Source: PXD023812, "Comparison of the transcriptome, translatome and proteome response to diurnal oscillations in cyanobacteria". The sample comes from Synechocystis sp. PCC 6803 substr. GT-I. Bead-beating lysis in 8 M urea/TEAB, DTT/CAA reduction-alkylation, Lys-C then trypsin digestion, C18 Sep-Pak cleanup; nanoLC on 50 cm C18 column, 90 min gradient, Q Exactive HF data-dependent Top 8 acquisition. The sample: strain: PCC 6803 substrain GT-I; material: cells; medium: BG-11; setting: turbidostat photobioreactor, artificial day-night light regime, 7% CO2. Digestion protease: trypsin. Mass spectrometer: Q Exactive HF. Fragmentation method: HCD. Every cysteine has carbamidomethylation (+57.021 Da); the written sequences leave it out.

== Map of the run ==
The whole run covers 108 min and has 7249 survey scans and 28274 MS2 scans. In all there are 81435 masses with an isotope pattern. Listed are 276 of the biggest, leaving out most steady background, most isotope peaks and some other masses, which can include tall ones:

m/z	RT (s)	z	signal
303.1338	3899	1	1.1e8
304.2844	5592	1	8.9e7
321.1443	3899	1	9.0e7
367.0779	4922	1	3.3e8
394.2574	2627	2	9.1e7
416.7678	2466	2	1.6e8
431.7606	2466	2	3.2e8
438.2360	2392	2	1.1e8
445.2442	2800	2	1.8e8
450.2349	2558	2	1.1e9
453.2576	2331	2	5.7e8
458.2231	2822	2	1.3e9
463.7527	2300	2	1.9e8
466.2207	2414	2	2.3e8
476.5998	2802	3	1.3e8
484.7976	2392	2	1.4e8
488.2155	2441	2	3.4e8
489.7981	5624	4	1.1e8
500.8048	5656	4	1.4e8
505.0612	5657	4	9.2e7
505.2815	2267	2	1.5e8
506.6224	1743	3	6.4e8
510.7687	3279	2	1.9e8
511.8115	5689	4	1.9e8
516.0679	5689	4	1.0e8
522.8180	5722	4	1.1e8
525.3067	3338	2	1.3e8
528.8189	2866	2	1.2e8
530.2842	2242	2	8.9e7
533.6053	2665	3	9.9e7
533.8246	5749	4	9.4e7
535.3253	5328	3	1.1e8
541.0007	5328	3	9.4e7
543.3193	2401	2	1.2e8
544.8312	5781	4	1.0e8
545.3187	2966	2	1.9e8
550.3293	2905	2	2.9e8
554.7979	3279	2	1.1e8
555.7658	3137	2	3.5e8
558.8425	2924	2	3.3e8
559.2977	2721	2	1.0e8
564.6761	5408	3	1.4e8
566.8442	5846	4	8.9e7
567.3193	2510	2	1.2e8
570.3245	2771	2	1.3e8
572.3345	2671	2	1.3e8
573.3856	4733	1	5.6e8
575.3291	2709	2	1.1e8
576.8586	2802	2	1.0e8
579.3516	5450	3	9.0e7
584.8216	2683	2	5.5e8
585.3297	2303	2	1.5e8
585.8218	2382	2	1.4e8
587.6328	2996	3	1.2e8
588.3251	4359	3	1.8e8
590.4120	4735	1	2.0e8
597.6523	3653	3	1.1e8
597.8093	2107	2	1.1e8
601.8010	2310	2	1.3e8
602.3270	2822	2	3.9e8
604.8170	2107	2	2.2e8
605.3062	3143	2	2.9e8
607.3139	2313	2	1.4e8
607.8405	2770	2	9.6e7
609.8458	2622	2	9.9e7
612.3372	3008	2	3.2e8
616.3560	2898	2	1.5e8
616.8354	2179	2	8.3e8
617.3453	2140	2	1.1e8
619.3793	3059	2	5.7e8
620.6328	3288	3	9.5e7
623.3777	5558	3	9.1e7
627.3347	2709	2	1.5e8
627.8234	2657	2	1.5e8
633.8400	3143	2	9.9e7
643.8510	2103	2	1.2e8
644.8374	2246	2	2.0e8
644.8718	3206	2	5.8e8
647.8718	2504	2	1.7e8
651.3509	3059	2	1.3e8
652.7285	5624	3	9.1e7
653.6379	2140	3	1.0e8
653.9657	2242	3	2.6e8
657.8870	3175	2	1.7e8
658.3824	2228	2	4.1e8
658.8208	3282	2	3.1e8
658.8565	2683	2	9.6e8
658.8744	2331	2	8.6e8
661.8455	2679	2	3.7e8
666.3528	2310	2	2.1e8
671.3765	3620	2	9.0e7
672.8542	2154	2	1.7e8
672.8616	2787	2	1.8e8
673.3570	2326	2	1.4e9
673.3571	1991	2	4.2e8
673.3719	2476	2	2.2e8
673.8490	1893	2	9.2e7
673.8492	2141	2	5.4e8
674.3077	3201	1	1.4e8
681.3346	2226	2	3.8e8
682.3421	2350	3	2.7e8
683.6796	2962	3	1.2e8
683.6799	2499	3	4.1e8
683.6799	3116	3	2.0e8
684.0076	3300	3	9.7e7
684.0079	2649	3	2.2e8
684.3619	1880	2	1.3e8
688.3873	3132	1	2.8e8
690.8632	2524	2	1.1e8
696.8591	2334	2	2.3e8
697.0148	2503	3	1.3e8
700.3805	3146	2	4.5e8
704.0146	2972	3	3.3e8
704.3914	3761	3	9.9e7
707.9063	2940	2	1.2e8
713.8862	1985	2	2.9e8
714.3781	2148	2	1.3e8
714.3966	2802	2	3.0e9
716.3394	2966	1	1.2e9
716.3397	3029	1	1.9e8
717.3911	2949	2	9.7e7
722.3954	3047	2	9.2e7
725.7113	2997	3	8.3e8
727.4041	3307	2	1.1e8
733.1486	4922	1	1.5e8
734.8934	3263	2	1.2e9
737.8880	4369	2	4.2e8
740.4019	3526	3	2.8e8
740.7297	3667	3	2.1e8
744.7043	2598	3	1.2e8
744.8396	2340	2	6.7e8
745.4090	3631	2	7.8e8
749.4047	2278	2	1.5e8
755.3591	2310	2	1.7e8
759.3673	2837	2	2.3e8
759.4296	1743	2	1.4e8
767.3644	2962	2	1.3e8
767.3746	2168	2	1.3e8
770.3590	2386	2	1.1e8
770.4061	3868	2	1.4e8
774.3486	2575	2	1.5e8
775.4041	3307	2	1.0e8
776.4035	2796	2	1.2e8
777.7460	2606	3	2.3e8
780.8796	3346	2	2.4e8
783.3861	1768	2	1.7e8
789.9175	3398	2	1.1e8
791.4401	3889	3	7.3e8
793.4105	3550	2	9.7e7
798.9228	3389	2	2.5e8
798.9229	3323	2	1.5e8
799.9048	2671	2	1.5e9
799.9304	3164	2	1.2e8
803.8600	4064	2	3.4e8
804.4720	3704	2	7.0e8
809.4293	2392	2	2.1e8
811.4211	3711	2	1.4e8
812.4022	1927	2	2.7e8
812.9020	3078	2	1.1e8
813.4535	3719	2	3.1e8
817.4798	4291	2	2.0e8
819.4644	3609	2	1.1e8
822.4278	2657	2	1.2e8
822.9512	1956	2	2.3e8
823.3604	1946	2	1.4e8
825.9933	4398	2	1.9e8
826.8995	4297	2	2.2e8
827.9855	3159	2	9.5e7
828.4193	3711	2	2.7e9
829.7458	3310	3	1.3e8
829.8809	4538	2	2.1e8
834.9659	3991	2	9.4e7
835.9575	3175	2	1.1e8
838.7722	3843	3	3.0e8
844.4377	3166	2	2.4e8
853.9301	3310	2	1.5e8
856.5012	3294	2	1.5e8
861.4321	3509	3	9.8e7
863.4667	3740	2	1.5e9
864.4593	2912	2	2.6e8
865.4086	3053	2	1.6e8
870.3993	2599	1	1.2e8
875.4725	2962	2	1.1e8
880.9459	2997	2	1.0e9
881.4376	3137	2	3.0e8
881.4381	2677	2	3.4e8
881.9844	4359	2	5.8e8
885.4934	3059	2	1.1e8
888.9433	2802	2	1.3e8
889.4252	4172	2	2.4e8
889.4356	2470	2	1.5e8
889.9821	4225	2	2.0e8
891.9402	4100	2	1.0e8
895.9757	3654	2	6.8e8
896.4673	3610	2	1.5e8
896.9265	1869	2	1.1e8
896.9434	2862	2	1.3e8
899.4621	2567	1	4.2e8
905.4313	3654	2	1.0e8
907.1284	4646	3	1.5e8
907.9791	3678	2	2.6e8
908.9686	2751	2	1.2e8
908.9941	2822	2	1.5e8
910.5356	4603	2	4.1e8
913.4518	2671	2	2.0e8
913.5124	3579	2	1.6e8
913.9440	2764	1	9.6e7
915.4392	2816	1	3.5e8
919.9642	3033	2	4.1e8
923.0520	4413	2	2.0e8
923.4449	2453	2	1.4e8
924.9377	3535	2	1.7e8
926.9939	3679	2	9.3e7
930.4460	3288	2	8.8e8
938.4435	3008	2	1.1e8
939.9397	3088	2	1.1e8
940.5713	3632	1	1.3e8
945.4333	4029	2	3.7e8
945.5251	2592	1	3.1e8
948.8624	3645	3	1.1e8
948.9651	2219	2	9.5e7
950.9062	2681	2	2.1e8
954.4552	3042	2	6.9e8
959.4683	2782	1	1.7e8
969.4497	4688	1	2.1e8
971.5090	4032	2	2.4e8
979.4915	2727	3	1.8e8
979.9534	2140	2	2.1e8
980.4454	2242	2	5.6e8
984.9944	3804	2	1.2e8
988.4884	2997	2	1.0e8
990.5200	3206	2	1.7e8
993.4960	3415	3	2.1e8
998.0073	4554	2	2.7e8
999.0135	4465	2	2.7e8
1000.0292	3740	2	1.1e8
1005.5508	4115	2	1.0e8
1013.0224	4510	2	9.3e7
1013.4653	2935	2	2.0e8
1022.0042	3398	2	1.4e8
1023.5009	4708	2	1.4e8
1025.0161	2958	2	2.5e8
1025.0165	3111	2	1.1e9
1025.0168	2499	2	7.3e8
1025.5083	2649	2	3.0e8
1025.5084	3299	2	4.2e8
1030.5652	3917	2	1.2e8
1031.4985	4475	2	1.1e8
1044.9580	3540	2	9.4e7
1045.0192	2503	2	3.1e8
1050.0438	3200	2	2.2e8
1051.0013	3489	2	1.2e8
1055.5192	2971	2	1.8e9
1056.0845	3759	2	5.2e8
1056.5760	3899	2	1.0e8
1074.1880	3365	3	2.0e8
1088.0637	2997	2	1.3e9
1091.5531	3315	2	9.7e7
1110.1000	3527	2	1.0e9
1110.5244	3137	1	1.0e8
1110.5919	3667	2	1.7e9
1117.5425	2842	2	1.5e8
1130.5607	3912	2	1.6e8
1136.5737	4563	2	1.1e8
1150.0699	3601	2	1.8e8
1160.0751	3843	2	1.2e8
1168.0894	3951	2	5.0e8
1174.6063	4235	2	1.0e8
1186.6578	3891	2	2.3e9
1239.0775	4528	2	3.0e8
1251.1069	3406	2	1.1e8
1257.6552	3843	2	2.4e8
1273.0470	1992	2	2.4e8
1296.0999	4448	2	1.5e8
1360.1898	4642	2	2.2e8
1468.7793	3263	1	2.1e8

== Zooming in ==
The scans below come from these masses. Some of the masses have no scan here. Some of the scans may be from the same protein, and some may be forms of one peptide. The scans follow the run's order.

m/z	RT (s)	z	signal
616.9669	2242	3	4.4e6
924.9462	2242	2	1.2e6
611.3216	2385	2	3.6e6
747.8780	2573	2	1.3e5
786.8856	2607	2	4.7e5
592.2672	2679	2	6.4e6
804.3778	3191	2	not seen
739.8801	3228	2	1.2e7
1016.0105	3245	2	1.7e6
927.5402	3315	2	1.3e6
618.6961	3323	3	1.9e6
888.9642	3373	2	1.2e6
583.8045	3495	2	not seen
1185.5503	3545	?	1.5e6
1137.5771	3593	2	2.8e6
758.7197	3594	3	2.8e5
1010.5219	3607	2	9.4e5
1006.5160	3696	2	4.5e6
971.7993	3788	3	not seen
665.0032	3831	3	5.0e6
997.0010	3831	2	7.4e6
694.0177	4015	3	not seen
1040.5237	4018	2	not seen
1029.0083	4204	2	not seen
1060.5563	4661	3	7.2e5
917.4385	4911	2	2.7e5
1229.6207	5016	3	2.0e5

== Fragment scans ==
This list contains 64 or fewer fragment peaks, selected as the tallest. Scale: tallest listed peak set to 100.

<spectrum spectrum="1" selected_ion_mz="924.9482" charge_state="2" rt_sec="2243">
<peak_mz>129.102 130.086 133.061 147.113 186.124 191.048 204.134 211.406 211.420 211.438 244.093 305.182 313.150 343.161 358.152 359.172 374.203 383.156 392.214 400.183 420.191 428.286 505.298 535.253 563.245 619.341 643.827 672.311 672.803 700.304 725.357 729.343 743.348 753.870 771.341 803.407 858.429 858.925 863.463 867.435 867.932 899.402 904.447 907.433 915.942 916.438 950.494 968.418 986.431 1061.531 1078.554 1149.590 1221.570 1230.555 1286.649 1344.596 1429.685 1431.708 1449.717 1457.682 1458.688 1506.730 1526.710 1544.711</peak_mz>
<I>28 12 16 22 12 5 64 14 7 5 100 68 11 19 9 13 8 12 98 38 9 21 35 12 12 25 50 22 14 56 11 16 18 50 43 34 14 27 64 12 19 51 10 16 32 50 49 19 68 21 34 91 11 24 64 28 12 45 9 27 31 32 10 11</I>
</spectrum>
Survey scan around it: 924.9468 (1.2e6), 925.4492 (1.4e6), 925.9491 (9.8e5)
Candidates, best first:
1. DQVGYHAQSPFNLSTGK	high
Source protein: 1-deoxy-D-xylulose-5-phosphate synthase (dxs, P73067)
Fragment ions: 129.102 y1-18, 130.086 y1-17, 147.113 y1, 186.124 y2-18, 204.134 y2, 244.093 b2, 305.182 y3, 313.150 QSP internal, 343.161 b3, 358.152 GYH internal, 359.172 PFN internal, 374.203 y4-18, 383.156 b4-17, 392.214 y4, 400.183 b4, 505.298 y5, 535.253 a5, 563.245 b5, 619.341 y6, 643.827 y12^2+, 672.311 a6, 672.803 b12^2+, 700.304 b6, 725.357 y13^2+, 729.343 b13^2+, 743.348 a7, 753.870 y14^2+, 771.341 b7, 803.407 y15^2+, 858.429 y16-18^2+, 858.925 y16-17^2+, 863.463 y8, 867.435 y16^2+, 867.932 y16^2+ isotope, 899.402 b8, 915.942 precursor-18^2+, 916.438 precursor-17^2+, 950.494 y9, 968.418 b9-18, 986.431 b9, 1061.531 y10-17, 1078.554 y10, 1149.590 y11, 1230.555 b11, 1286.649 y12, 1344.596 b12, 1429.685 a13, 1431.708 y13-18, 1449.717 y13, 1457.682 b13, 1458.688 b13 isotope, 1506.730 y14, 1526.710 b14-18, 1544.711 b14

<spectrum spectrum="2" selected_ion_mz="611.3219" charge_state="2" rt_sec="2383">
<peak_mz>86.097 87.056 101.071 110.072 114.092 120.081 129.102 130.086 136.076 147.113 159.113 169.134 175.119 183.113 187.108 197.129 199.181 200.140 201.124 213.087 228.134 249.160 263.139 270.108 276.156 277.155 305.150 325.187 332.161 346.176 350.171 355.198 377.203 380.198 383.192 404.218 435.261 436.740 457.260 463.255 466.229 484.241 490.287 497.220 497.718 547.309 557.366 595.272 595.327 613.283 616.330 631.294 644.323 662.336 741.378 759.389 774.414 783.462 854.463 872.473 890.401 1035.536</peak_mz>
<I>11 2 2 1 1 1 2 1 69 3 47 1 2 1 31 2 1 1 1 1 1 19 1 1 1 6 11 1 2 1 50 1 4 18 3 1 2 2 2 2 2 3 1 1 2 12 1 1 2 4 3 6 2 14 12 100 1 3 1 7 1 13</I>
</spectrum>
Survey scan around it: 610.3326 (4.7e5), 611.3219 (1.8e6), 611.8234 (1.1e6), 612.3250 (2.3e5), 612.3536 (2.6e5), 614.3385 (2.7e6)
Candidates, best first:
1. SVYLPN[Deamidated]GLTEK	high
Source protein: Slr1066 protein (slr1066, P72902)
Fragment ions: 86.097 imm L/I, 129.102 y1-18, 130.086 y1-17, 136.076 imm Y, 147.113 y1, 159.113 a2, 187.108 b2, 213.087 PN[Deamidated] internal, 249.160 YL-28 internal, 263.139 VY internal, 270.108 PN[Deamidated]G internal, 276.156 y2, 277.155 YL internal, 332.161 b3-18, 350.171 b3, 377.203 y3, 380.198 y7^2+, 383.192 LPN[Deamidated]G internal, 435.261 a4, 436.740 y8^2+, 463.255 b4, 484.241 PN[Deamidated]GLT internal, 490.287 y4, 547.309 y5, 613.283 PN[Deamidated]GLTE internal, 644.323 y6-18, 662.336 y6, 741.378 y7-18, 759.389 y7, 854.463 y8-18, 872.473 y8, 1035.536 y9

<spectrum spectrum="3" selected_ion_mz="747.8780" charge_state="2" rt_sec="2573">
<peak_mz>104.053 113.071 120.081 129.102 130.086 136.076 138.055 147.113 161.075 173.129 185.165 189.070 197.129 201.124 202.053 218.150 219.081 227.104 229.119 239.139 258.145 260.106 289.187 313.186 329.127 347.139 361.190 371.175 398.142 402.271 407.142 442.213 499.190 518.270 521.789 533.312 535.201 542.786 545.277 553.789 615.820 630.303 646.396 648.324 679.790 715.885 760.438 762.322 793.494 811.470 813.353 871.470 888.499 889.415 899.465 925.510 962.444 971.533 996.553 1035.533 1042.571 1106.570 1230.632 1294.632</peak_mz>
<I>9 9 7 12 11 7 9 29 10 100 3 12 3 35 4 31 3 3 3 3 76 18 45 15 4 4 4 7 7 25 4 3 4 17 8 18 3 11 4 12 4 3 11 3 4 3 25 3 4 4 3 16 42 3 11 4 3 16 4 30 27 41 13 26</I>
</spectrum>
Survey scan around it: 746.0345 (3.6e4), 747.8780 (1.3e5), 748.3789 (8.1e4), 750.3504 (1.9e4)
Candidates, best first:
1. SIGMAM[Oxidation]QNLMLAAK	high
Source protein: Protein DrgA (drgA, Q55233)
Fragment ions: 104.053 imm M, 129.102 y1-18, 130.086 y1-17, 147.113 y1, 161.075 GM-28 internal, 173.129 a2, 189.070 GM internal, 201.124 b2, 218.150 y2, 219.081 AM[Oxidation] internal, 258.145 b3, 260.106 GMA internal, 289.187 y3, 347.139 AM[Oxidation]Q internal, 371.175 b4-18, 402.271 y4, 407.142 GMAM[Oxidation] internal, 442.213 b5-18, 518.270 y9^2+, 521.789 y10-64^2+, 533.312 y5, 545.277 y10-17^2+, 553.789 y10^2+, 646.396 y6, 760.438 y7, 871.470 y8-17, 888.499 y8, 962.444 b9, 971.533 y9-64, 1035.533 y9, 1042.571 y10-64, 1106.570 y10, 1230.632 y12-64, 1294.632 y12

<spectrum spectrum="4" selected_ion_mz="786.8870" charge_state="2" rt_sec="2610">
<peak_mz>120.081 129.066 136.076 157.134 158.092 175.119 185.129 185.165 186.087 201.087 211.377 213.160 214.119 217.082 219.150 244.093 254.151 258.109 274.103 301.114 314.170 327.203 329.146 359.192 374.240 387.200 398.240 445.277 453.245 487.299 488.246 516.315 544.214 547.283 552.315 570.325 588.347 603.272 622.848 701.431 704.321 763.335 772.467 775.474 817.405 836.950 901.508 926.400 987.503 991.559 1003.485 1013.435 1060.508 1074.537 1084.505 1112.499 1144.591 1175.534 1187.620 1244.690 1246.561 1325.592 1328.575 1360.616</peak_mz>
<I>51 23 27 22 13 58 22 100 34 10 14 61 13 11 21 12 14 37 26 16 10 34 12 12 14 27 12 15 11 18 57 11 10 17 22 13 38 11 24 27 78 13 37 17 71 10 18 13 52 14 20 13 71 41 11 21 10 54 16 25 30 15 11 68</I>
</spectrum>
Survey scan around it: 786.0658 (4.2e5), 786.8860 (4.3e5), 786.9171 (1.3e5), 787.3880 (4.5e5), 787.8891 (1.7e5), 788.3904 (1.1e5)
Candidates, best first:
1. IVNADGWITDTPDR	high
Source protein: 2-C-methyl-D-erythritol 4-phosphate cytidylyltransferase (ispD, P74323)
Fragment ions: 158.092 y1-17, 175.119 y1, 185.165 a2, 186.087 NA internal, 213.160 b2, 214.119 VN internal, 217.082 TD internal, 301.114 NAD internal, 327.203 b3, 387.200 y3, 398.240 b4, 488.246 y4, 603.272 y5, 704.321 y6, 817.405 y7, 1003.485 y8, 1060.508 y9, 1175.534 y10, 1246.561 y11, 1360.616 y12
Probably mixed in: DAGRAEYYSVTDQEAITALQR (3+, m/z 786.38): 244.093 b3, 487.299 y4, 588.347 y5, 701.431 y6, 763.335 b7, 772.467 y7, 901.508 y8, 926.400 b8, 1013.435 b9, 1112.499 b10, 1144.591 y10, 1328.575 b12

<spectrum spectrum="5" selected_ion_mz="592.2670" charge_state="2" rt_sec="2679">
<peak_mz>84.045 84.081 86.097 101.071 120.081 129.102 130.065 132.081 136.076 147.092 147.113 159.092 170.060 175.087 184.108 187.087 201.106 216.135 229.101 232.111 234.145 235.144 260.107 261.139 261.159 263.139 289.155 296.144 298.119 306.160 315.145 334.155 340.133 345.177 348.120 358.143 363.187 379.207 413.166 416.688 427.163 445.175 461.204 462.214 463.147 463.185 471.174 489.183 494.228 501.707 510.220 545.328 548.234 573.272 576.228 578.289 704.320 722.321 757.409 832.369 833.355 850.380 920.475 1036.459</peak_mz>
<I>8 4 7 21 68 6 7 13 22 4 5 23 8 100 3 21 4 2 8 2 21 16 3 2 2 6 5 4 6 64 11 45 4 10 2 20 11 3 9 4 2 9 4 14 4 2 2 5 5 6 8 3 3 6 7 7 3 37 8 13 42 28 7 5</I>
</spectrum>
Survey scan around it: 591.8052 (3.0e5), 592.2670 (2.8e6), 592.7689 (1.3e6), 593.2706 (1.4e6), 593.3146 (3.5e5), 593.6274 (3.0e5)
Candidates, best first:
1. FWQMPMESK	high
Source protein: Probable cytosol aminopeptidase (pepA, P73971)
Fragment ions: 84.045 imm E-18, 84.081 imm K-17, 101.071 imm Q, 120.081 imm F, 129.102 y1-18, 147.113 y1, 159.092 imm W, 201.106 MP-28 internal, 216.135 y2-18, 229.101 MP internal, 232.111 QM-28 internal, 234.145 y2, 260.107 QM internal, 296.144 y5^2+, 306.160 a2, 315.145 WQ internal, 334.155 b2, 340.133 PME-18 internal, 345.177 y3-18, 348.120 MES internal, 358.143 PME internal, 363.187 y3, 416.688 y7-18^2+, 445.175 PMES internal, 462.214 b3, 489.183 MPME internal, 494.228 y4, 510.220 y8-17^2+, 573.272 y5-18, 576.228 b4-17, 722.321 y6, 832.369 y7-18, 833.355 y7-17, 850.380 y7, 1036.459 y8

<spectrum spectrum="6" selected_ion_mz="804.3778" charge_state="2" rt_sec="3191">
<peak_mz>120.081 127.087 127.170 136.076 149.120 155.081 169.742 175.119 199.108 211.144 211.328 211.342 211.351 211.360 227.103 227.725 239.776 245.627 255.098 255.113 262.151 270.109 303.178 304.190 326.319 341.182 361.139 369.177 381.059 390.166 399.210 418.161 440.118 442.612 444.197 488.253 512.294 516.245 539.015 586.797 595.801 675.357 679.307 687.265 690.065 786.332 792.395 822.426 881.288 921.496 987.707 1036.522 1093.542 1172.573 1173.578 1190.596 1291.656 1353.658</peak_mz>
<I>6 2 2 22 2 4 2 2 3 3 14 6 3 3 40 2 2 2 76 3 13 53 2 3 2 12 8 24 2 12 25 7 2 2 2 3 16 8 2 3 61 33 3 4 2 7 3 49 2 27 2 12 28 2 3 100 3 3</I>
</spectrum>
Candidates, best first: unknown

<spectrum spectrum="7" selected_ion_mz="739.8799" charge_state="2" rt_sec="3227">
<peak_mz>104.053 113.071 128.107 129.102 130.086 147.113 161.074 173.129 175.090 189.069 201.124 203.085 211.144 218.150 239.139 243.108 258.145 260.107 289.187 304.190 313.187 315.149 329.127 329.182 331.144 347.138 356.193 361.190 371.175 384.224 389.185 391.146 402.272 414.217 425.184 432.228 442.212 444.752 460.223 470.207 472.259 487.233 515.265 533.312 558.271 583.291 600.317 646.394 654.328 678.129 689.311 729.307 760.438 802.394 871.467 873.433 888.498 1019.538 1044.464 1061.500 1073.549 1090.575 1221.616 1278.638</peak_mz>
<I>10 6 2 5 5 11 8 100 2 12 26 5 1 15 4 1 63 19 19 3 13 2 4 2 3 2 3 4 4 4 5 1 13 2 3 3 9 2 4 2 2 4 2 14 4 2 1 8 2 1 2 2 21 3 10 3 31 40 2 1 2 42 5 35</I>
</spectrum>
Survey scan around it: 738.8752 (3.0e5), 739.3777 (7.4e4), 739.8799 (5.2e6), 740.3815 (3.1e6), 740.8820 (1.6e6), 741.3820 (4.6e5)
Compared with scan 3, this peptide measures about 16.00 Da lighter. Shared peaks include that scan's y1, y2, y3, y4, y5, y6, y7 and y8. Moved by the same mass: that scan's y9 to 1019.538, y10 to 1090.575, y12 to 1278.638.
Candidates, best first:
1. SIGMAMQNLMLAAK	high
Source protein: Protein DrgA (drgA, Q55233)
Fragment ions: 104.053 imm M, 129.102 y1-18, 130.086 y1-17, 147.113 y1, 161.074 GM-28 internal, 173.129 a2, 175.090 MA-28 internal, 189.069 GM internal, 201.124 b2, 203.085 MA internal, 218.150 y2, 243.108 QN internal, 258.145 b3, 260.107 MQ internal, 289.187 y3, 331.144 AMQ internal, 356.193 QNL internal, 361.190 a4, 371.175 b4-18, 389.185 b4, 391.146 GMAM internal, 402.272 y4, 432.228 a5, 442.212 b5-18, 444.752 y8^2+, 460.223 b5, 472.259 NLML internal, 487.233 MQNL internal, 533.312 y5, 646.394 y6, 760.438 y7, 871.467 y8-17, 888.498 y8, 1019.538 y9, 1073.549 y10-17, 1090.575 y10, 1221.616 y11, 1278.638 y12

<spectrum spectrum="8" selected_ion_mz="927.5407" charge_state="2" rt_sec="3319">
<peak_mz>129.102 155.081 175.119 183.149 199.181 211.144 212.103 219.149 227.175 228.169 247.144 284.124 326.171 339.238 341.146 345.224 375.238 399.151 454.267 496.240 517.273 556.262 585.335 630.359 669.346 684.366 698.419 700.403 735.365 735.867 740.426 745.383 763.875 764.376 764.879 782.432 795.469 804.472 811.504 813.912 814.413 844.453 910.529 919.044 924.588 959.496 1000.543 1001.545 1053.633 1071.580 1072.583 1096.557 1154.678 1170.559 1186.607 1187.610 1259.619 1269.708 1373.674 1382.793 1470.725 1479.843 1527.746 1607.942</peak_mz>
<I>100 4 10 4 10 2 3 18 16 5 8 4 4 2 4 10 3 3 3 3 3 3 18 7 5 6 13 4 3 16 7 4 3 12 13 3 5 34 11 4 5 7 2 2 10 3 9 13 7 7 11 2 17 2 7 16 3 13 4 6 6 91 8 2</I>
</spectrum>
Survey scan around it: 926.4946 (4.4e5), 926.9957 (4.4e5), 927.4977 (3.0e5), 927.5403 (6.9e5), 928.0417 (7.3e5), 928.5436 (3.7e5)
Candidates, best first:
1. FVKPLDTELILPLAER	high
Source protein: 1-deoxy-D-xylulose-5-phosphate synthase (dxs, P73067)
Fragment ions: 175.119 y1, 183.149 PL-28 internal, 199.181 LI-28 internal, 211.144 PL internal, 219.149 a2, 227.175 LI internal, 228.169 VK internal, 247.144 b2, 326.171 PLD internal, 339.238 KPL internal, 375.238 b3, 454.267 KPLD internal, 556.262 PLDTE internal, 585.335 y5, 669.346 PLDTEL internal, 698.419 y6, 700.403 b6, 740.426 y13^2+, 795.469 y14-18^2+, 804.472 y14^2+, 811.504 y7, 924.588 y8, 1053.633 y9, 1154.678 y10, 1269.708 y11, 1382.793 y12, 1479.843 y13, 1607.942 y14

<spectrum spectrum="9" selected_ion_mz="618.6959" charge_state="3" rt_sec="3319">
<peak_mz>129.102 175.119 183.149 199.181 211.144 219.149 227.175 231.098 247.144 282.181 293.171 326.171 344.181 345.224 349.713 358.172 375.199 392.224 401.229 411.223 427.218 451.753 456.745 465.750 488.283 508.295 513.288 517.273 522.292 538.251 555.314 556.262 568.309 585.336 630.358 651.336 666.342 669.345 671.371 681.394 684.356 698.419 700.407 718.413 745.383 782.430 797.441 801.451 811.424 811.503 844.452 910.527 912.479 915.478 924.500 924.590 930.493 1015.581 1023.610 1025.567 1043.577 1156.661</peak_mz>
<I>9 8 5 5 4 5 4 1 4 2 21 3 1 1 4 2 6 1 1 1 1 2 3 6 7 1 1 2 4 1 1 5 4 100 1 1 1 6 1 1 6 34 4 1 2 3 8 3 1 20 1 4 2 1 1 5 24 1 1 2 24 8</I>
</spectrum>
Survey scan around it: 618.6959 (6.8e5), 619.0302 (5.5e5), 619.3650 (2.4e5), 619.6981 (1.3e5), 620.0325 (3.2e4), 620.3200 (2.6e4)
Same neutral mass as scan 8, at another charge and at about the same time. The peaks in common include that scan's b2, b6, y1, y5, y6, y7 and y8.
Candidates, best first:
1. FVKPLDTELILPLAER	high
Source protein: 1-deoxy-D-xylulose-5-phosphate synthase (dxs, P73067)
Fragment ions: 175.119 y1, 183.149 PL-28 internal, 199.181 LI-28 internal, 211.144 PL internal, 219.149 a2, 227.175 LI internal, 231.098 TE internal, 247.144 b2, 282.181 PLA internal, 293.171 y5^2+, 326.171 PLD internal, 344.181 TEL internal, 349.713 y6^2+, 358.172 y3-17, 375.199 y3, 392.224 b7-18^2+, 401.229 b7^2+, 411.223 PLAE internal, 427.218 PLDT internal, 456.745 b8-18^2+, 465.750 b8^2+, 488.283 y4, 513.288 b9-18^2+, 522.292 b9^2+, 556.262 PLDTE internal, 568.309 y5-17, 585.336 y5, 669.345 PLDTEL internal, 681.394 y6-17, 698.419 y6, 700.407 b6, 801.451 b7, 811.503 y7, 912.479 b8-18, 924.590 y8, 930.493 b8, 1015.581 a9, 1025.567 b9-18, 1043.577 b9, 1156.661 b10

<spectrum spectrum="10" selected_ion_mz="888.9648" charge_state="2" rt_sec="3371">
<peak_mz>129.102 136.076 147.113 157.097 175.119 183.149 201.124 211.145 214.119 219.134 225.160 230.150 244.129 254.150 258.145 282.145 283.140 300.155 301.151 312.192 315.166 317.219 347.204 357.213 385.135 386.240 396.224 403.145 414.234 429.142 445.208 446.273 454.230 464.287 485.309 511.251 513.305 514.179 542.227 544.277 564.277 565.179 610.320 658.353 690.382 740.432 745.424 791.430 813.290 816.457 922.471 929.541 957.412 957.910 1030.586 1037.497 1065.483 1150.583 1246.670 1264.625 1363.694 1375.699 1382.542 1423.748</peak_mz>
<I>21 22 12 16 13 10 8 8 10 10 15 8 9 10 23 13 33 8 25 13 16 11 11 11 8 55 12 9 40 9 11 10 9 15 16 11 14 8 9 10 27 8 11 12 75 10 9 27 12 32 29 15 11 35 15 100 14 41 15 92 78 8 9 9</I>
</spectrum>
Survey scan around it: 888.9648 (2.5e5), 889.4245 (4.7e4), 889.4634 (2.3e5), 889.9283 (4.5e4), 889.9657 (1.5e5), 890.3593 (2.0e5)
Candidates, best first:
1. GVSGIVNIDMTPEFAVK	high
Source protein: Mannose-1-phosphate guanyltransferase (sll1496, P74589)
Fragment ions: 129.102 a2, 147.113 y1, 157.097 b2, 214.119 VN internal, 244.129 b3, 258.145 SGI internal, 283.140 b4-18, 301.151 b4, 317.219 y3, 357.213 VSGI internal, 386.240 a5, 396.224 b5-18, 414.234 b5, 445.208 PEFA internal, 446.273 y4-18, 464.287 y4, 485.309 a6, 513.305 b6, 544.277 PEFAV internal, 610.320 b7-17, 690.382 y6, 740.432 b8, 791.430 y7, 922.471 y8, 1037.497 y9, 1150.583 y10, 1264.625 y11, 1363.694 y12

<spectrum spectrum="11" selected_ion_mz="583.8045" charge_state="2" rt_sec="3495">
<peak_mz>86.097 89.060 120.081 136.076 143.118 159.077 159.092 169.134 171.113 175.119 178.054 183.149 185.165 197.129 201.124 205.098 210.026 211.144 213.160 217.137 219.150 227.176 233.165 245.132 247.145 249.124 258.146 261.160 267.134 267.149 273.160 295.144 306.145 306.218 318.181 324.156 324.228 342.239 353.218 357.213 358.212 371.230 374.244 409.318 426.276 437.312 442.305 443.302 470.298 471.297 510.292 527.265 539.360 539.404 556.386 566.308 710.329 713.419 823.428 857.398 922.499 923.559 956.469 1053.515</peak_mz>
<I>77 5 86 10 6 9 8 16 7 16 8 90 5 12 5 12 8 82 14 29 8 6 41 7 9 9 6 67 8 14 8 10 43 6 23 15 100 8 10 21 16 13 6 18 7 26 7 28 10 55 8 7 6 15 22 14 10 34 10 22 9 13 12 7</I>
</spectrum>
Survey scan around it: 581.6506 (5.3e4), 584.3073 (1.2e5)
Candidates, best first:
1. LPVFFCLDR	high
Source protein: 1-deoxy-D-xylulose-5-phosphate synthase (dxs, P73067)
Fragment ions: 86.097 imm L/I, 120.081 imm F, 175.119 y1, 183.149 a2, 211.144 b2, 527.265 y8^2+, 710.329 y5, 857.398 y6, 956.469 y7, 1053.515 y8

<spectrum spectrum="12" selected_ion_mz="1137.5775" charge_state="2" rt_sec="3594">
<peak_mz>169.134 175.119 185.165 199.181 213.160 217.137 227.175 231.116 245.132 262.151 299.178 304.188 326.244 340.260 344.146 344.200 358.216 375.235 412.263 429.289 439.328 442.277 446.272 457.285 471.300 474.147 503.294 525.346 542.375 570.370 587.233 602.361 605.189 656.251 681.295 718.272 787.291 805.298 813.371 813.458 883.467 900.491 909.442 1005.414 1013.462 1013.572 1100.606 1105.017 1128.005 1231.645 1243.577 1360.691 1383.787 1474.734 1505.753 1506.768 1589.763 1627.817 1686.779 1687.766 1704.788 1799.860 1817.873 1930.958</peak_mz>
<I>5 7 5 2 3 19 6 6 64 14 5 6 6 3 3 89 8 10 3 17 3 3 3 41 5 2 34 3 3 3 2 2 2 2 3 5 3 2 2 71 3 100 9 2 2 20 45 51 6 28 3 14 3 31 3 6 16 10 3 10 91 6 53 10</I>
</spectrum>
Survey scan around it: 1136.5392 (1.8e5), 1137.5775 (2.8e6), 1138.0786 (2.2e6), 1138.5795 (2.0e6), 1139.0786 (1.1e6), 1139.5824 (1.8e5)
Candidates, best first:
1. LMVILN[Deamidated]DNEMSISPNVGAISR	high
Source protein: 1-deoxy-D-xylulose-5-phosphate synthase (dxs, P73067)
Fragment ions: 175.119 y1, 185.165 VI-28 internal, 199.181 IL-28 internal, 213.160 VI internal, 217.137 a2, 227.175 IL internal, 231.116 MV internal, 245.132 b2, 262.151 y2, 326.244 VIL internal, 344.146 LN[Deamidated]D internal, 344.200 b3, 375.235 y3, 429.289 a4, 446.272 y4, 457.285 b4, 474.147 N[Deamidated]DNE internal, 503.294 y5, 542.375 a5, 570.370 b5, 602.361 y6, 813.458 y8, 883.467 y9-17, 900.491 y9, 909.442 y17^2+, 1013.572 y10, 1100.606 y11, 1231.645 y12, 1243.577 b11-18, 1360.691 y13, 1474.734 y14, 1589.763 y15, 1686.779 y16-18, 1687.766 y16-17, 1704.788 y16, 1799.860 y17-18, 1817.873 y17, 1930.958 y18

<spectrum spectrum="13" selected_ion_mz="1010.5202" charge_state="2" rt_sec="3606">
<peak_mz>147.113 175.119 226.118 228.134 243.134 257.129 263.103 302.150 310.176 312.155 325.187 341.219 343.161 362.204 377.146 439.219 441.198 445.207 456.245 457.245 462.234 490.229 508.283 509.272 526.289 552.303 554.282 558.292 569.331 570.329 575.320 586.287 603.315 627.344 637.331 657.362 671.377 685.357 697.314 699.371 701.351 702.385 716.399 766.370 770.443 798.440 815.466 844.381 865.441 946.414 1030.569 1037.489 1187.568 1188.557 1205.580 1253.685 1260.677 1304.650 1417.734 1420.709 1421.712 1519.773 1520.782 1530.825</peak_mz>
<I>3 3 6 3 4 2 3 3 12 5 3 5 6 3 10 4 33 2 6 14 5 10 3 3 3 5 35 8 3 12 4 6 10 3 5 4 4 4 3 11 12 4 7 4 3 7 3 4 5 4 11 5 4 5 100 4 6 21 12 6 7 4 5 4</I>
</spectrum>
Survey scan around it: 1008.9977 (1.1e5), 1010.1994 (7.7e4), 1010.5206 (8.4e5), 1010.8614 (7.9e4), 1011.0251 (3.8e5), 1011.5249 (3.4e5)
Candidates, best first:
1. FDNLLLVPAGDVEQFSQK	high
Source protein: Slr1066 protein (slr1066, P72902)
Fragment ions: 147.113 y1, 226.118 PAG internal, 228.134 NL internal, 263.103 b2, 325.187 VPAG internal, 341.219 NLL internal, 343.161 DNL internal, 362.204 y3, 377.146 b3, 456.245 DNLL internal, 462.234 a4, 490.229 b4, 509.272 y4, 575.320 a5, 586.287 b5-17, 603.315 b5, 637.331 y5, 699.371 b6-17, 716.399 b6, 766.370 y6, 798.440 b7-17, 815.466 b7, 865.441 y7, 1037.489 y9, 1187.568 y11-18, 1188.557 y11-17, 1205.580 y11, 1304.650 y12, 1417.734 y13, 1530.825 y14

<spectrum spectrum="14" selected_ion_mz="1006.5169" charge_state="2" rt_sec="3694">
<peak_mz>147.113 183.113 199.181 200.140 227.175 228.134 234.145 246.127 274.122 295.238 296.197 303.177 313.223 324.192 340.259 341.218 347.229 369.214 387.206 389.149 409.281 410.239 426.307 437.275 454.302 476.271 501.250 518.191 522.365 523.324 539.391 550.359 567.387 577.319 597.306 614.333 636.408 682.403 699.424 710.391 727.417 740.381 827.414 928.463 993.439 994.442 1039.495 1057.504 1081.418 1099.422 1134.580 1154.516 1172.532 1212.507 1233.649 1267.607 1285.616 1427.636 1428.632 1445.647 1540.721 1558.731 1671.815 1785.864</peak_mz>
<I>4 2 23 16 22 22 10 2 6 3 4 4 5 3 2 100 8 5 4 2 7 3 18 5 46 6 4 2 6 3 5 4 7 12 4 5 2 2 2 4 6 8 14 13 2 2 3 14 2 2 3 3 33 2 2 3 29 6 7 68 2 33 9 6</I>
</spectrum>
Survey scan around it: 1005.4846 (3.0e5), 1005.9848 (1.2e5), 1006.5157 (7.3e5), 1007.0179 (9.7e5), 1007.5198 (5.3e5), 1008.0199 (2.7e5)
Candidates, best first:
1. LINLLCLDETSYTELSK	high
Source protein: Slr1066 protein (slr1066, P72902)
Fragment ions: 147.113 y1, 199.181 a2, 200.140 IN-28 internal, 227.175 b2, 228.134 IN internal, 234.145 y2, 246.127 LC-28 internal, 274.122 LC internal, 313.223 a3, 324.192 b3-17, 341.218 b3, 347.229 y3, 387.206 LLC internal, 389.149 CLD internal, 426.307 a4, 437.275 b4-17, 454.302 b4, 476.271 y4, 501.250 NLLC internal, 518.191 CLDE internal, 539.391 a5, 550.359 b5-17, 567.387 b5, 577.319 y5, 699.424 a6, 710.391 b6-17, 727.417 b6, 740.381 y6, 827.414 y7, 928.463 y8, 1039.495 y9-18, 1057.504 y9, 1154.516 y10-18, 1172.532 y10, 1267.607 y11-18, 1285.616 y11, 1427.636 y12-18, 1428.632 y12-17, 1445.647 y12, 1540.721 y13-18, 1558.731 y13, 1671.815 y14, 1785.864 y15

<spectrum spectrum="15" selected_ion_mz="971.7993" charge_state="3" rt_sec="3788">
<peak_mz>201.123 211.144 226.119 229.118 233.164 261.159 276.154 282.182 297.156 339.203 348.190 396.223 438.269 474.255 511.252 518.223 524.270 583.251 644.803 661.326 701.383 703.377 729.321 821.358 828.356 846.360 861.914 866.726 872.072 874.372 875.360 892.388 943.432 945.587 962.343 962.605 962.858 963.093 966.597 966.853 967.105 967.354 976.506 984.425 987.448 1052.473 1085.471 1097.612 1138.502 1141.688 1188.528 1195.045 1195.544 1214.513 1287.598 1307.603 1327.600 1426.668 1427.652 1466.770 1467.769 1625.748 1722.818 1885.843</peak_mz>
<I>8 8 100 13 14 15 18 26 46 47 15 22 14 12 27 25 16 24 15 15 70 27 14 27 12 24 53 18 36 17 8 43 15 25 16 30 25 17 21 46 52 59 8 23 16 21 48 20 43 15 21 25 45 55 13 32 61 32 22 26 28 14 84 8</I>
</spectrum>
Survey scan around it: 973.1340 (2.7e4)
Candidates, best first:
1. VSIPQIGDMSYPAQVLETYCHTFEK	high
Source protein: Mannose-1-phosphate guanyltransferase (sll1496, P74589)
Fragment ions: 276.154 y2, 282.182 b3-18, 297.156 PAQ internal, 339.203 IPQ internal, 396.223 PQIG internal, 511.252 PQIGD internal, 524.270 y4, 661.326 y5, 821.358 y6, 861.914 y14^2+, 872.072 y22^3+, 943.432 y15^2+, 984.425 y7, 1052.473 y17^2+, 1085.471 y8, 1138.502 y19^2+, 1195.045 y20^2+, 1195.544 b21^2+, 1214.513 y9, 1307.603 y22^2+, 1327.600 y10, 1426.668 y11, 1625.748 y13, 1722.818 y14

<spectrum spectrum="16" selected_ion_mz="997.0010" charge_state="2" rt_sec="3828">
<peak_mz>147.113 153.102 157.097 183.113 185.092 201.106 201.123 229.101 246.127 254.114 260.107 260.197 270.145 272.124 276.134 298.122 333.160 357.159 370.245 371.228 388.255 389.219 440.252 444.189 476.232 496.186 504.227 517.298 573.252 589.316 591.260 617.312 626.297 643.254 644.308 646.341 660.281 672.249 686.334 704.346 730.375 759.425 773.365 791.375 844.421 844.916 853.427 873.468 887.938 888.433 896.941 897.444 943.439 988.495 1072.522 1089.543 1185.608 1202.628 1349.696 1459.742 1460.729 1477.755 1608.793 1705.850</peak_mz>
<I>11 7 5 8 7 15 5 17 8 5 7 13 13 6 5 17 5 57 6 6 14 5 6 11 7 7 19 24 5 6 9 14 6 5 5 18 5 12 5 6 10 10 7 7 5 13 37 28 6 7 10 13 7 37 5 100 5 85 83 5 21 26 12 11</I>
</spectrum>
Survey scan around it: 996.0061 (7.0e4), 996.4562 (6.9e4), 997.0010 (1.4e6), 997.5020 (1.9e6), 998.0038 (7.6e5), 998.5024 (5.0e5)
Candidates, best first:
1. LSSPMQFLTDNLEEQIK	high
Source protein: 1-deoxy-D-xylulose-5-phosphate synthase (dxs, P73067)
Fragment ions: 147.113 y1, 157.097 SP-28 internal, 183.113 b2-18, 185.092 SP internal, 201.106 PM-28 internal, 201.123 b2, 229.101 PM internal, 254.114 SSP-18 internal, 260.107 MQ internal, 260.197 y2, 270.145 b3-18, 272.124 SSP internal, 276.134 QF internal, 357.159 PMQ internal, 370.245 y3-18, 371.228 y3-17, 388.255 y3, 389.219 QFL internal, 444.189 SPMQ internal, 504.227 PMQF internal, 517.298 y4, 617.312 PMQFL internal, 626.297 b6-18, 644.308 b6, 646.341 y5, 730.375 y12-18^2+, 759.425 y6, 773.365 b7-18, 791.375 b7, 844.421 y14-18^2+, 844.916 y14-17^2+, 853.427 y14^2+, 873.468 y7, 887.938 y15-18^2+, 888.433 y15-17^2+, 896.941 y15^2+, 897.444 y15^2+ isotope, 988.495 y8, 1072.522 y9-17, 1089.543 y9, 1185.608 y10-17, 1202.628 y10, 1349.696 y11, 1459.742 y12-18, 1460.729 y12-17, 1477.755 y12, 1608.793 y13, 1705.850 y14

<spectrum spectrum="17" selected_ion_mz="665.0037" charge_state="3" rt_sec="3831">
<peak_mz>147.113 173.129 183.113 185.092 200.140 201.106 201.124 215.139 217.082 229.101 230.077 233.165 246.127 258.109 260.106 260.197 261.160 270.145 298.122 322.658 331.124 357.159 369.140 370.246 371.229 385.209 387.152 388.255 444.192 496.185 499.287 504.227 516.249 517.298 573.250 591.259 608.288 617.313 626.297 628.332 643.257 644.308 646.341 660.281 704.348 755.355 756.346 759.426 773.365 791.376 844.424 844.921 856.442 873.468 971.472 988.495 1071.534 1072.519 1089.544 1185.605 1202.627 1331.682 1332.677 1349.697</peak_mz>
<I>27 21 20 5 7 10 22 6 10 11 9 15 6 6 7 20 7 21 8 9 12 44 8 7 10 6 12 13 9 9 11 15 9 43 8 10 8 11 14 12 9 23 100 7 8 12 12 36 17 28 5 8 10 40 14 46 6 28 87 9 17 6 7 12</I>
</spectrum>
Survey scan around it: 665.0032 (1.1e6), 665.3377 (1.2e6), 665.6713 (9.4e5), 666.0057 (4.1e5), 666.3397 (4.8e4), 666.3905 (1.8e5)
Same neutral mass as scan 16, in a different charge state and at about the same time. The peaks in common include scan 16's y4, y5, y6, y7, y8, y9, y10 and y11.
Candidates, best first:
1. LSSPMQFLTDNLEEQIK	high
Source protein: 1-deoxy-D-xylulose-5-phosphate synthase (dxs, P73067)
Fragment ions: 147.113 y1, 173.129 a2, 183.113 b2-18, 185.092 SP internal, 201.106 PM-28 internal, 201.124 b2, 215.139 LT internal, 217.082 TD internal, 229.101 PM internal, 230.077 DN internal, 233.165 FL-28 internal, 258.109 EQ internal, 260.106 MQ internal, 260.197 y2, 261.160 FL internal, 270.145 b3-18, 331.124 TDN internal, 357.159 PMQ internal, 369.140 EEQ-18 internal, 370.246 y3-18, 371.229 y3-17, 385.209 b4, 387.152 EEQ internal, 388.255 y3, 444.192 SPMQ internal, 499.287 y4-18, 504.227 PMQF internal, 516.249 b5, 517.298 y4, 617.313 PMQFL internal, 626.297 b6-18, 628.332 y5-18, 644.308 b6, 646.341 y5, 759.426 y6, 773.365 b7-18, 791.376 b7, 844.424 y14-18^2+, 844.921 y14-17^2+, 856.442 y7-17, 873.468 y7, 971.472 y8-17, 988.495 y8, 1071.534 y9-18, 1072.519 y9-17, 1089.544 y9, 1185.605 y10-17, 1202.627 y10, 1331.682 y11-18, 1332.677 y11-17, 1349.697 y11

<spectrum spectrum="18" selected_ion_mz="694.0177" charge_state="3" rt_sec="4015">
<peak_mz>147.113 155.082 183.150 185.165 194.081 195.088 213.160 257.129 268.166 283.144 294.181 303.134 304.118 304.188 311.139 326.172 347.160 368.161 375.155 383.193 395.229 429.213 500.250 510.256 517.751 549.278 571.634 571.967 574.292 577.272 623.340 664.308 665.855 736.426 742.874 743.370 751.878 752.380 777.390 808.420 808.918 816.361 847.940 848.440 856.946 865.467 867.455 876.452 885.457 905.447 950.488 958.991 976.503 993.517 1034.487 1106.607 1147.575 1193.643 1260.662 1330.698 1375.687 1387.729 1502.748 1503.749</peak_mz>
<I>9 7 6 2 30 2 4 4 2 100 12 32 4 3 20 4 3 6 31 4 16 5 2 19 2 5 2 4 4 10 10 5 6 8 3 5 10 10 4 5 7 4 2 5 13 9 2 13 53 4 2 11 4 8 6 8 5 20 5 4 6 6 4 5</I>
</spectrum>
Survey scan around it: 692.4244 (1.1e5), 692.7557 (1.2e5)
Candidates, best first:
1. YFGPIDGHSLQELIDTFK	high
Source protein: 1-deoxy-D-xylulose-5-phosphate synthase (dxs, P73067)
Fragment ions: 147.113 y1, 155.082 GP internal, 195.088 GH internal, 268.166 GPI internal, 283.144 a2, 294.181 y2, 311.139 b2, 326.172 PID internal, 368.161 b3, 383.193 GPID internal, 395.229 y3, 510.256 y4, 571.634 y15^3+, 623.340 y5, 664.308 b12-17^2+, 665.855 y11^2+, 736.426 y6, 742.874 y13-18^2+, 743.370 y13-17^2+, 751.878 y13^2+, 752.380 y13^2+ isotope, 777.390 b14-17^2+, 808.420 y14^2+, 808.918 y14^2+ isotope, 847.940 y15-18^2+, 848.440 y7-17, 856.946 y15^2+, 865.467 y7, 876.452 y16-18^2+, 885.457 y16^2+, 958.991 y17^2+, 976.503 y8-17, 993.517 y8, 1106.607 y9, 1193.643 y10, 1330.698 y11, 1387.729 y12, 1502.748 y13, 1503.749 y13 isotope

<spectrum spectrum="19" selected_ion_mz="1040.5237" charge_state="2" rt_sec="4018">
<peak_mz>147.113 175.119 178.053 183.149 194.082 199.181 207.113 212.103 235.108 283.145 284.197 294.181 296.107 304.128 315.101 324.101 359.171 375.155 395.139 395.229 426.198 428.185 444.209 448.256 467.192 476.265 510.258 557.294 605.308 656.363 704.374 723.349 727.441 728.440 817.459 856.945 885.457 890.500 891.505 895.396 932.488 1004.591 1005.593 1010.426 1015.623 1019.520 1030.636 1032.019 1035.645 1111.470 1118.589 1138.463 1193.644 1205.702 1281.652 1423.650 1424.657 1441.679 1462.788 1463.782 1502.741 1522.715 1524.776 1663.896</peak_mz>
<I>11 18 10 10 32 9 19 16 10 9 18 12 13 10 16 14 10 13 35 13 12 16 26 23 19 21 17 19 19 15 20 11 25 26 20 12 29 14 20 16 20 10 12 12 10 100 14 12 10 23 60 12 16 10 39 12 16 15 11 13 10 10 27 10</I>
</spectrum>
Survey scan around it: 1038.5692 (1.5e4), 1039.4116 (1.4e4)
Same neutral mass as scan 18, in a different charge state and at about the same time. Recurring here: that scan's y1, y2, y3, y4, y10, y13, y15^2+ and y16^2+.
Candidates, best first:
1. YFGPIDGHSLQELIDTFK	fairly high
Source protein: 1-deoxy-D-xylulose-5-phosphate synthase (dxs, P73067)
Fragment ions: 147.113 y1, 283.145 a2, 294.181 y2, 395.229 y3, 510.258 y4, 856.945 y15^2+, 885.457 y16^2+, 1032.019 precursor-17^2+, 1193.644 y10, 1502.741 y13

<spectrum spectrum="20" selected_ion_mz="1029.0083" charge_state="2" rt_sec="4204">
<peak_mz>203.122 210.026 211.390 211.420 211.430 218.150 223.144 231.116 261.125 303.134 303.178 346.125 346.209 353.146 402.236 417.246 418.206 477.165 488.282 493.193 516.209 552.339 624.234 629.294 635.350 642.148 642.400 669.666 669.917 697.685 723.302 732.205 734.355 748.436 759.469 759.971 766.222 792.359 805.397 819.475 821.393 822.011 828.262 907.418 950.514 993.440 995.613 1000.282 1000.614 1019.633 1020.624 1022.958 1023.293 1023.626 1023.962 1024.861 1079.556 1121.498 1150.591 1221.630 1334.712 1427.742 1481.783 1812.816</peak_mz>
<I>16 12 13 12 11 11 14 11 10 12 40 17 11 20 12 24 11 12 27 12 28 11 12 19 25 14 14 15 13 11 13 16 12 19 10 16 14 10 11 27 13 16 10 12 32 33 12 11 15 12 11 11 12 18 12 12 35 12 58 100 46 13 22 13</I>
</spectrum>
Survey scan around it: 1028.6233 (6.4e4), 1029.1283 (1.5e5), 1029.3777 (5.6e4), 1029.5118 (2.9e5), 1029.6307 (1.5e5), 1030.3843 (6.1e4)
Candidates, best first:
1. VMSEEFIAAEMALFAAQAK	high
Source protein: NAD(P) transhydrogenase subunit alpha (pntA, P73496)
Fragment ions: 203.122 a2, 218.150 y2, 231.116 b2, 346.125 SEE internal, 346.209 y3, 417.246 y4, 418.206 FAAQ internal, 477.165 MSEE internal, 488.282 y5, 493.193 SEEF internal, 635.350 y6, 723.302 b6, 748.436 y7, 819.475 y8, 907.418 b8, 950.514 y9, 1079.556 y10, 1150.591 y11, 1221.630 y12, 1334.712 y13, 1481.783 y14

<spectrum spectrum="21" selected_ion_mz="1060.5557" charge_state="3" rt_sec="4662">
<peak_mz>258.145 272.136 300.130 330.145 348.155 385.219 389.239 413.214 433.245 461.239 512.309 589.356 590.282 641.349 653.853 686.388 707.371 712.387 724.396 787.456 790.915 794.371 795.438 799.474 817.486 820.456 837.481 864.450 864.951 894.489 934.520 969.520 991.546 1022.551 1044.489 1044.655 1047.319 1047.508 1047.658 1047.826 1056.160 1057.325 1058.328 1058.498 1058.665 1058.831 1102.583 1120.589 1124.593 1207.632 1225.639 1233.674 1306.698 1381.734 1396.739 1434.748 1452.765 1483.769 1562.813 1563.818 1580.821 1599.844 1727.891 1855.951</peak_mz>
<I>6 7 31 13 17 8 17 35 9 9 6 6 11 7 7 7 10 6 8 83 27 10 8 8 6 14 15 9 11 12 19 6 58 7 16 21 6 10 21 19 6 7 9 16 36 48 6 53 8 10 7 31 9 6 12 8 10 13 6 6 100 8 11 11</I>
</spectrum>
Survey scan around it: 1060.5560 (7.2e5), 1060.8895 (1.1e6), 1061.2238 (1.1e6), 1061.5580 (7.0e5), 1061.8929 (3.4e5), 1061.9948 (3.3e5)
Candidates, best first:
1. NANLPTLLSEATVGAFPSYIEGFPTSILEK	high
Source protein: Slr1066 protein (slr1066, P72902)
Fragment ions: 258.145 y2-18, 272.136 a3, 300.130 b3, 330.145 PSY-18 internal, 348.155 PSY internal, 385.219 a4, 389.239 y3, 413.214 b4, 461.239 PSYI internal, 512.309 PTLLS internal, 589.356 y5, 590.282 PSYIE internal, 641.349 PTLLSE internal, 707.371 b7-17, 724.396 b7, 787.456 y7, 790.915 y14^2+, 820.456 b8-17, 837.481 b8, 864.450 y15^2+, 864.951 y15^2+ isotope, 934.520 y8, 991.546 y9, 1102.583 y10-18, 1120.589 y10, 1124.593 b11, 1207.632 b12-18, 1225.639 b12, 1233.674 y11, 1306.698 b13-18, 1381.734 b14, 1396.739 y12, 1434.748 b15-18, 1452.765 b15, 1483.769 y13, 1562.813 y14-18, 1563.818 y14-18 isotope, 1580.821 y14, 1599.844 b16, 1727.891 y15, 1855.951 y17

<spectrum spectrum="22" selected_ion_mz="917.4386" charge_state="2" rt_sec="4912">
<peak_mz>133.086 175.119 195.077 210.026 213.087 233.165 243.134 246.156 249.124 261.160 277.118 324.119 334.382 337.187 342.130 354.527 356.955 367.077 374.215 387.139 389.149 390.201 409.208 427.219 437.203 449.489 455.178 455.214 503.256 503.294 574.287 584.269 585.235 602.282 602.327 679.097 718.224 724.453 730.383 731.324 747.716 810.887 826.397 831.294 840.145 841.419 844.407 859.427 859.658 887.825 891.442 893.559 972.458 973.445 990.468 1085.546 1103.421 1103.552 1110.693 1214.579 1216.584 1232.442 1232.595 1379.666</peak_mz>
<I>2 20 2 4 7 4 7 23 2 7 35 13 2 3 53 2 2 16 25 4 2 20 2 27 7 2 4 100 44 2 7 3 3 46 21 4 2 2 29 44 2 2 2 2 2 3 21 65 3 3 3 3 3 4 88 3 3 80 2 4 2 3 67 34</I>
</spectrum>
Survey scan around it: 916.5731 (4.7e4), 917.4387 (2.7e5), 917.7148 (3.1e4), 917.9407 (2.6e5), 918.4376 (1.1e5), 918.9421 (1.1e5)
Candidates, best first:
1. [Gln->pyro-Glu]-QTELFELMEQVEQAR	high
Source protein: Sll0909 protein (sll0909, P74322)
Fragment ions: 175.119 y1, 195.077 b2-18, 213.087 b2, 233.165 LF-28 internal, 243.134 EL internal, 246.156 y2, 249.124 FE-28 internal, 261.160 LF internal, 277.118 FE internal, 324.119 b3-18, 342.130 b3, 374.215 y3, 389.149 MEQ internal, 390.201 ELF internal, 427.219 a4, 437.203 b4-18, 455.214 b4, 503.256 y4, 574.287 a5, 584.269 b5-18, 602.282 b5, 602.327 y5, 730.383 y6, 731.324 b6, 826.397 b7-18, 841.419 y7-18, 844.407 b7, 859.427 y7, 972.458 y8-18, 973.445 y8-17, 990.468 y8, 1085.546 y9-18, 1103.552 y9, 1214.579 y10-18, 1232.595 y10, 1379.666 y11

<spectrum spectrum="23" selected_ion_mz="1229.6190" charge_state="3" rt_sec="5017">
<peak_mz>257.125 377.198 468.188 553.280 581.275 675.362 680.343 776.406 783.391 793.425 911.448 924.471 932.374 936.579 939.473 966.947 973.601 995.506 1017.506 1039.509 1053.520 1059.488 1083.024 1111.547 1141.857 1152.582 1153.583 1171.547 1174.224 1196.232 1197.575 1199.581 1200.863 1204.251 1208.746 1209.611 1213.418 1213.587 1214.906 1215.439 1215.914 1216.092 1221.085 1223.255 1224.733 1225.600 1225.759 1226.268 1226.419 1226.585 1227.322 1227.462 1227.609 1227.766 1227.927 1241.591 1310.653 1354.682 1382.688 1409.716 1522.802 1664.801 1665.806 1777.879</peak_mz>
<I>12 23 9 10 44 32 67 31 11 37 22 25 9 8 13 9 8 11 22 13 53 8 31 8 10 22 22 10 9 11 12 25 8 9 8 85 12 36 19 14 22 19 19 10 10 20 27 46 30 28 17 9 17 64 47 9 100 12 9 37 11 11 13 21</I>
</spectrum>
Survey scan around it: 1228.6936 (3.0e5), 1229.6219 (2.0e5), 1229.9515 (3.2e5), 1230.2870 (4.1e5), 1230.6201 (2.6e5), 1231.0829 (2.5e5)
Candidates, best first:
1. CIPN[Ammonia-loss]LVLMAPKDEAELQQMLVTGVNYTGGAIAMR	medium
Source protein: 1-deoxy-D-xylulose-5-phosphate synthase (dxs, P73067), if the peptide is right
Fragment ions: 257.125 QQ internal, 377.198 y3, 468.188 b4, 553.280 a5, 581.275 b5, 675.362 y7, 680.343 b6, 776.406 y8, 793.425 b7, 924.471 b8, 939.473 y9, 995.506 b9, 1017.506 b18^2+, 1053.520 y10, 1083.024 b19^2+, 1152.582 y11, 1153.583 y11 isotope, 1209.611 y12, 1225.600 y23-17^2+, 1310.653 y13, 1409.716 y14, 1522.802 y15, 1664.801 b15, 1665.806 b15 isotope, 1777.879 b16

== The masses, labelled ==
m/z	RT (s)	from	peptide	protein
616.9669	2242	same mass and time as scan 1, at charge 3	DQVGYHAQSPFNLSTGK	dxs
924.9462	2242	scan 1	DQVGYHAQSPFNLSTGK	dxs
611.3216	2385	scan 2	SVYLPN[Deamidated]GLTEK	Slr1066 protein (P72902)
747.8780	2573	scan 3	SIGMAM[Oxidation]QNLMLAAK	drgA
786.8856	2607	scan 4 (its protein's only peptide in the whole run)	IVNADGWITDTPDR	ispD (rests on one peptide)
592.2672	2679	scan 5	FWQMPMESK	pepA
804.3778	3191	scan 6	no label	-
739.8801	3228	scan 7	SIGMAMQNLMLAAK	drgA
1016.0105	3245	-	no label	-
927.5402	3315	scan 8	FVKPLDTELILPLAER	dxs
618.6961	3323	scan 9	FVKPLDTELILPLAER	dxs
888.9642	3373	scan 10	GVSGIVNIDMTPEFAVK	Mannose-1-phosphate guanyltransferase (P74589)
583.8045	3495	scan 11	LPVFFCLDR	dxs
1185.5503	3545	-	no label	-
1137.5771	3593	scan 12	LMVILN[Deamidated]DNEMSISPNVGAISR	dxs
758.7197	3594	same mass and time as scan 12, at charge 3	LMVILN[Deamidated]DNEMSISPNVGAISR	dxs
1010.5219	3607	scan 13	FDNLLLVPAGDVEQFSQK	Slr1066 protein (P72902)
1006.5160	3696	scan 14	LINLLCLDETSYTELSK	Slr1066 protein (P72902)
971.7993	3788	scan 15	VSIPQIGDMSYPAQVLETYCHTFEK	Mannose-1-phosphate guanyltransferase (P74589)
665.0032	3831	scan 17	LSSPMQFLTDNLEEQIK	dxs
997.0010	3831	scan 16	LSSPMQFLTDNLEEQIK	dxs
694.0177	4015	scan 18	YFGPIDGHSLQELIDTFK	dxs
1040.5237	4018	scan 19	YFGPIDGHSLQELIDTFK	dxs
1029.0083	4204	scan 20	VMSEEFIAAEMALFAAQAK	pntA
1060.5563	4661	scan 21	NANLPTLLSEATVGAFPSYIEGFPTSILEK	Slr1066 protein (P72902)
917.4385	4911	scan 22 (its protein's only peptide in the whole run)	[Gln->pyro-Glu]-QTELFELMEQVEQAR	Sll0909 protein (P74322) (rests on one peptide)
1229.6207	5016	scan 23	CIPN[Ammonia-loss]LVLMAPKDEAELQQMLVTGVNYTGGAIAMR (uncertain)	dxs, if the peptide is right

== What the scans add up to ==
- Scans 1, 8, 9, 11, 12, 16, 17, 18 and 19: 6 peptides of 1-deoxy-D-xylulose-5-phosphate synthase (dxs, P73067). These scans cover residues 167-187, 194-210, 249-266, 293-309, 412-420 and 541-556 of its 640 residues. Scan 23 may belong here too.
- Scans 2, 13, 14 and 21: 4 peptides of Slr1066 protein (slr1066, P72902). These scans cover residues 189-199, 287-316 and 338-372 of its 401 residues.
- Scans 10 and 15: 2 peptides of Mannose-1-phosphate guanyltransferase (sll1496, P74589). These scans cover residues 389-405 and 516-540 of its 843 residues.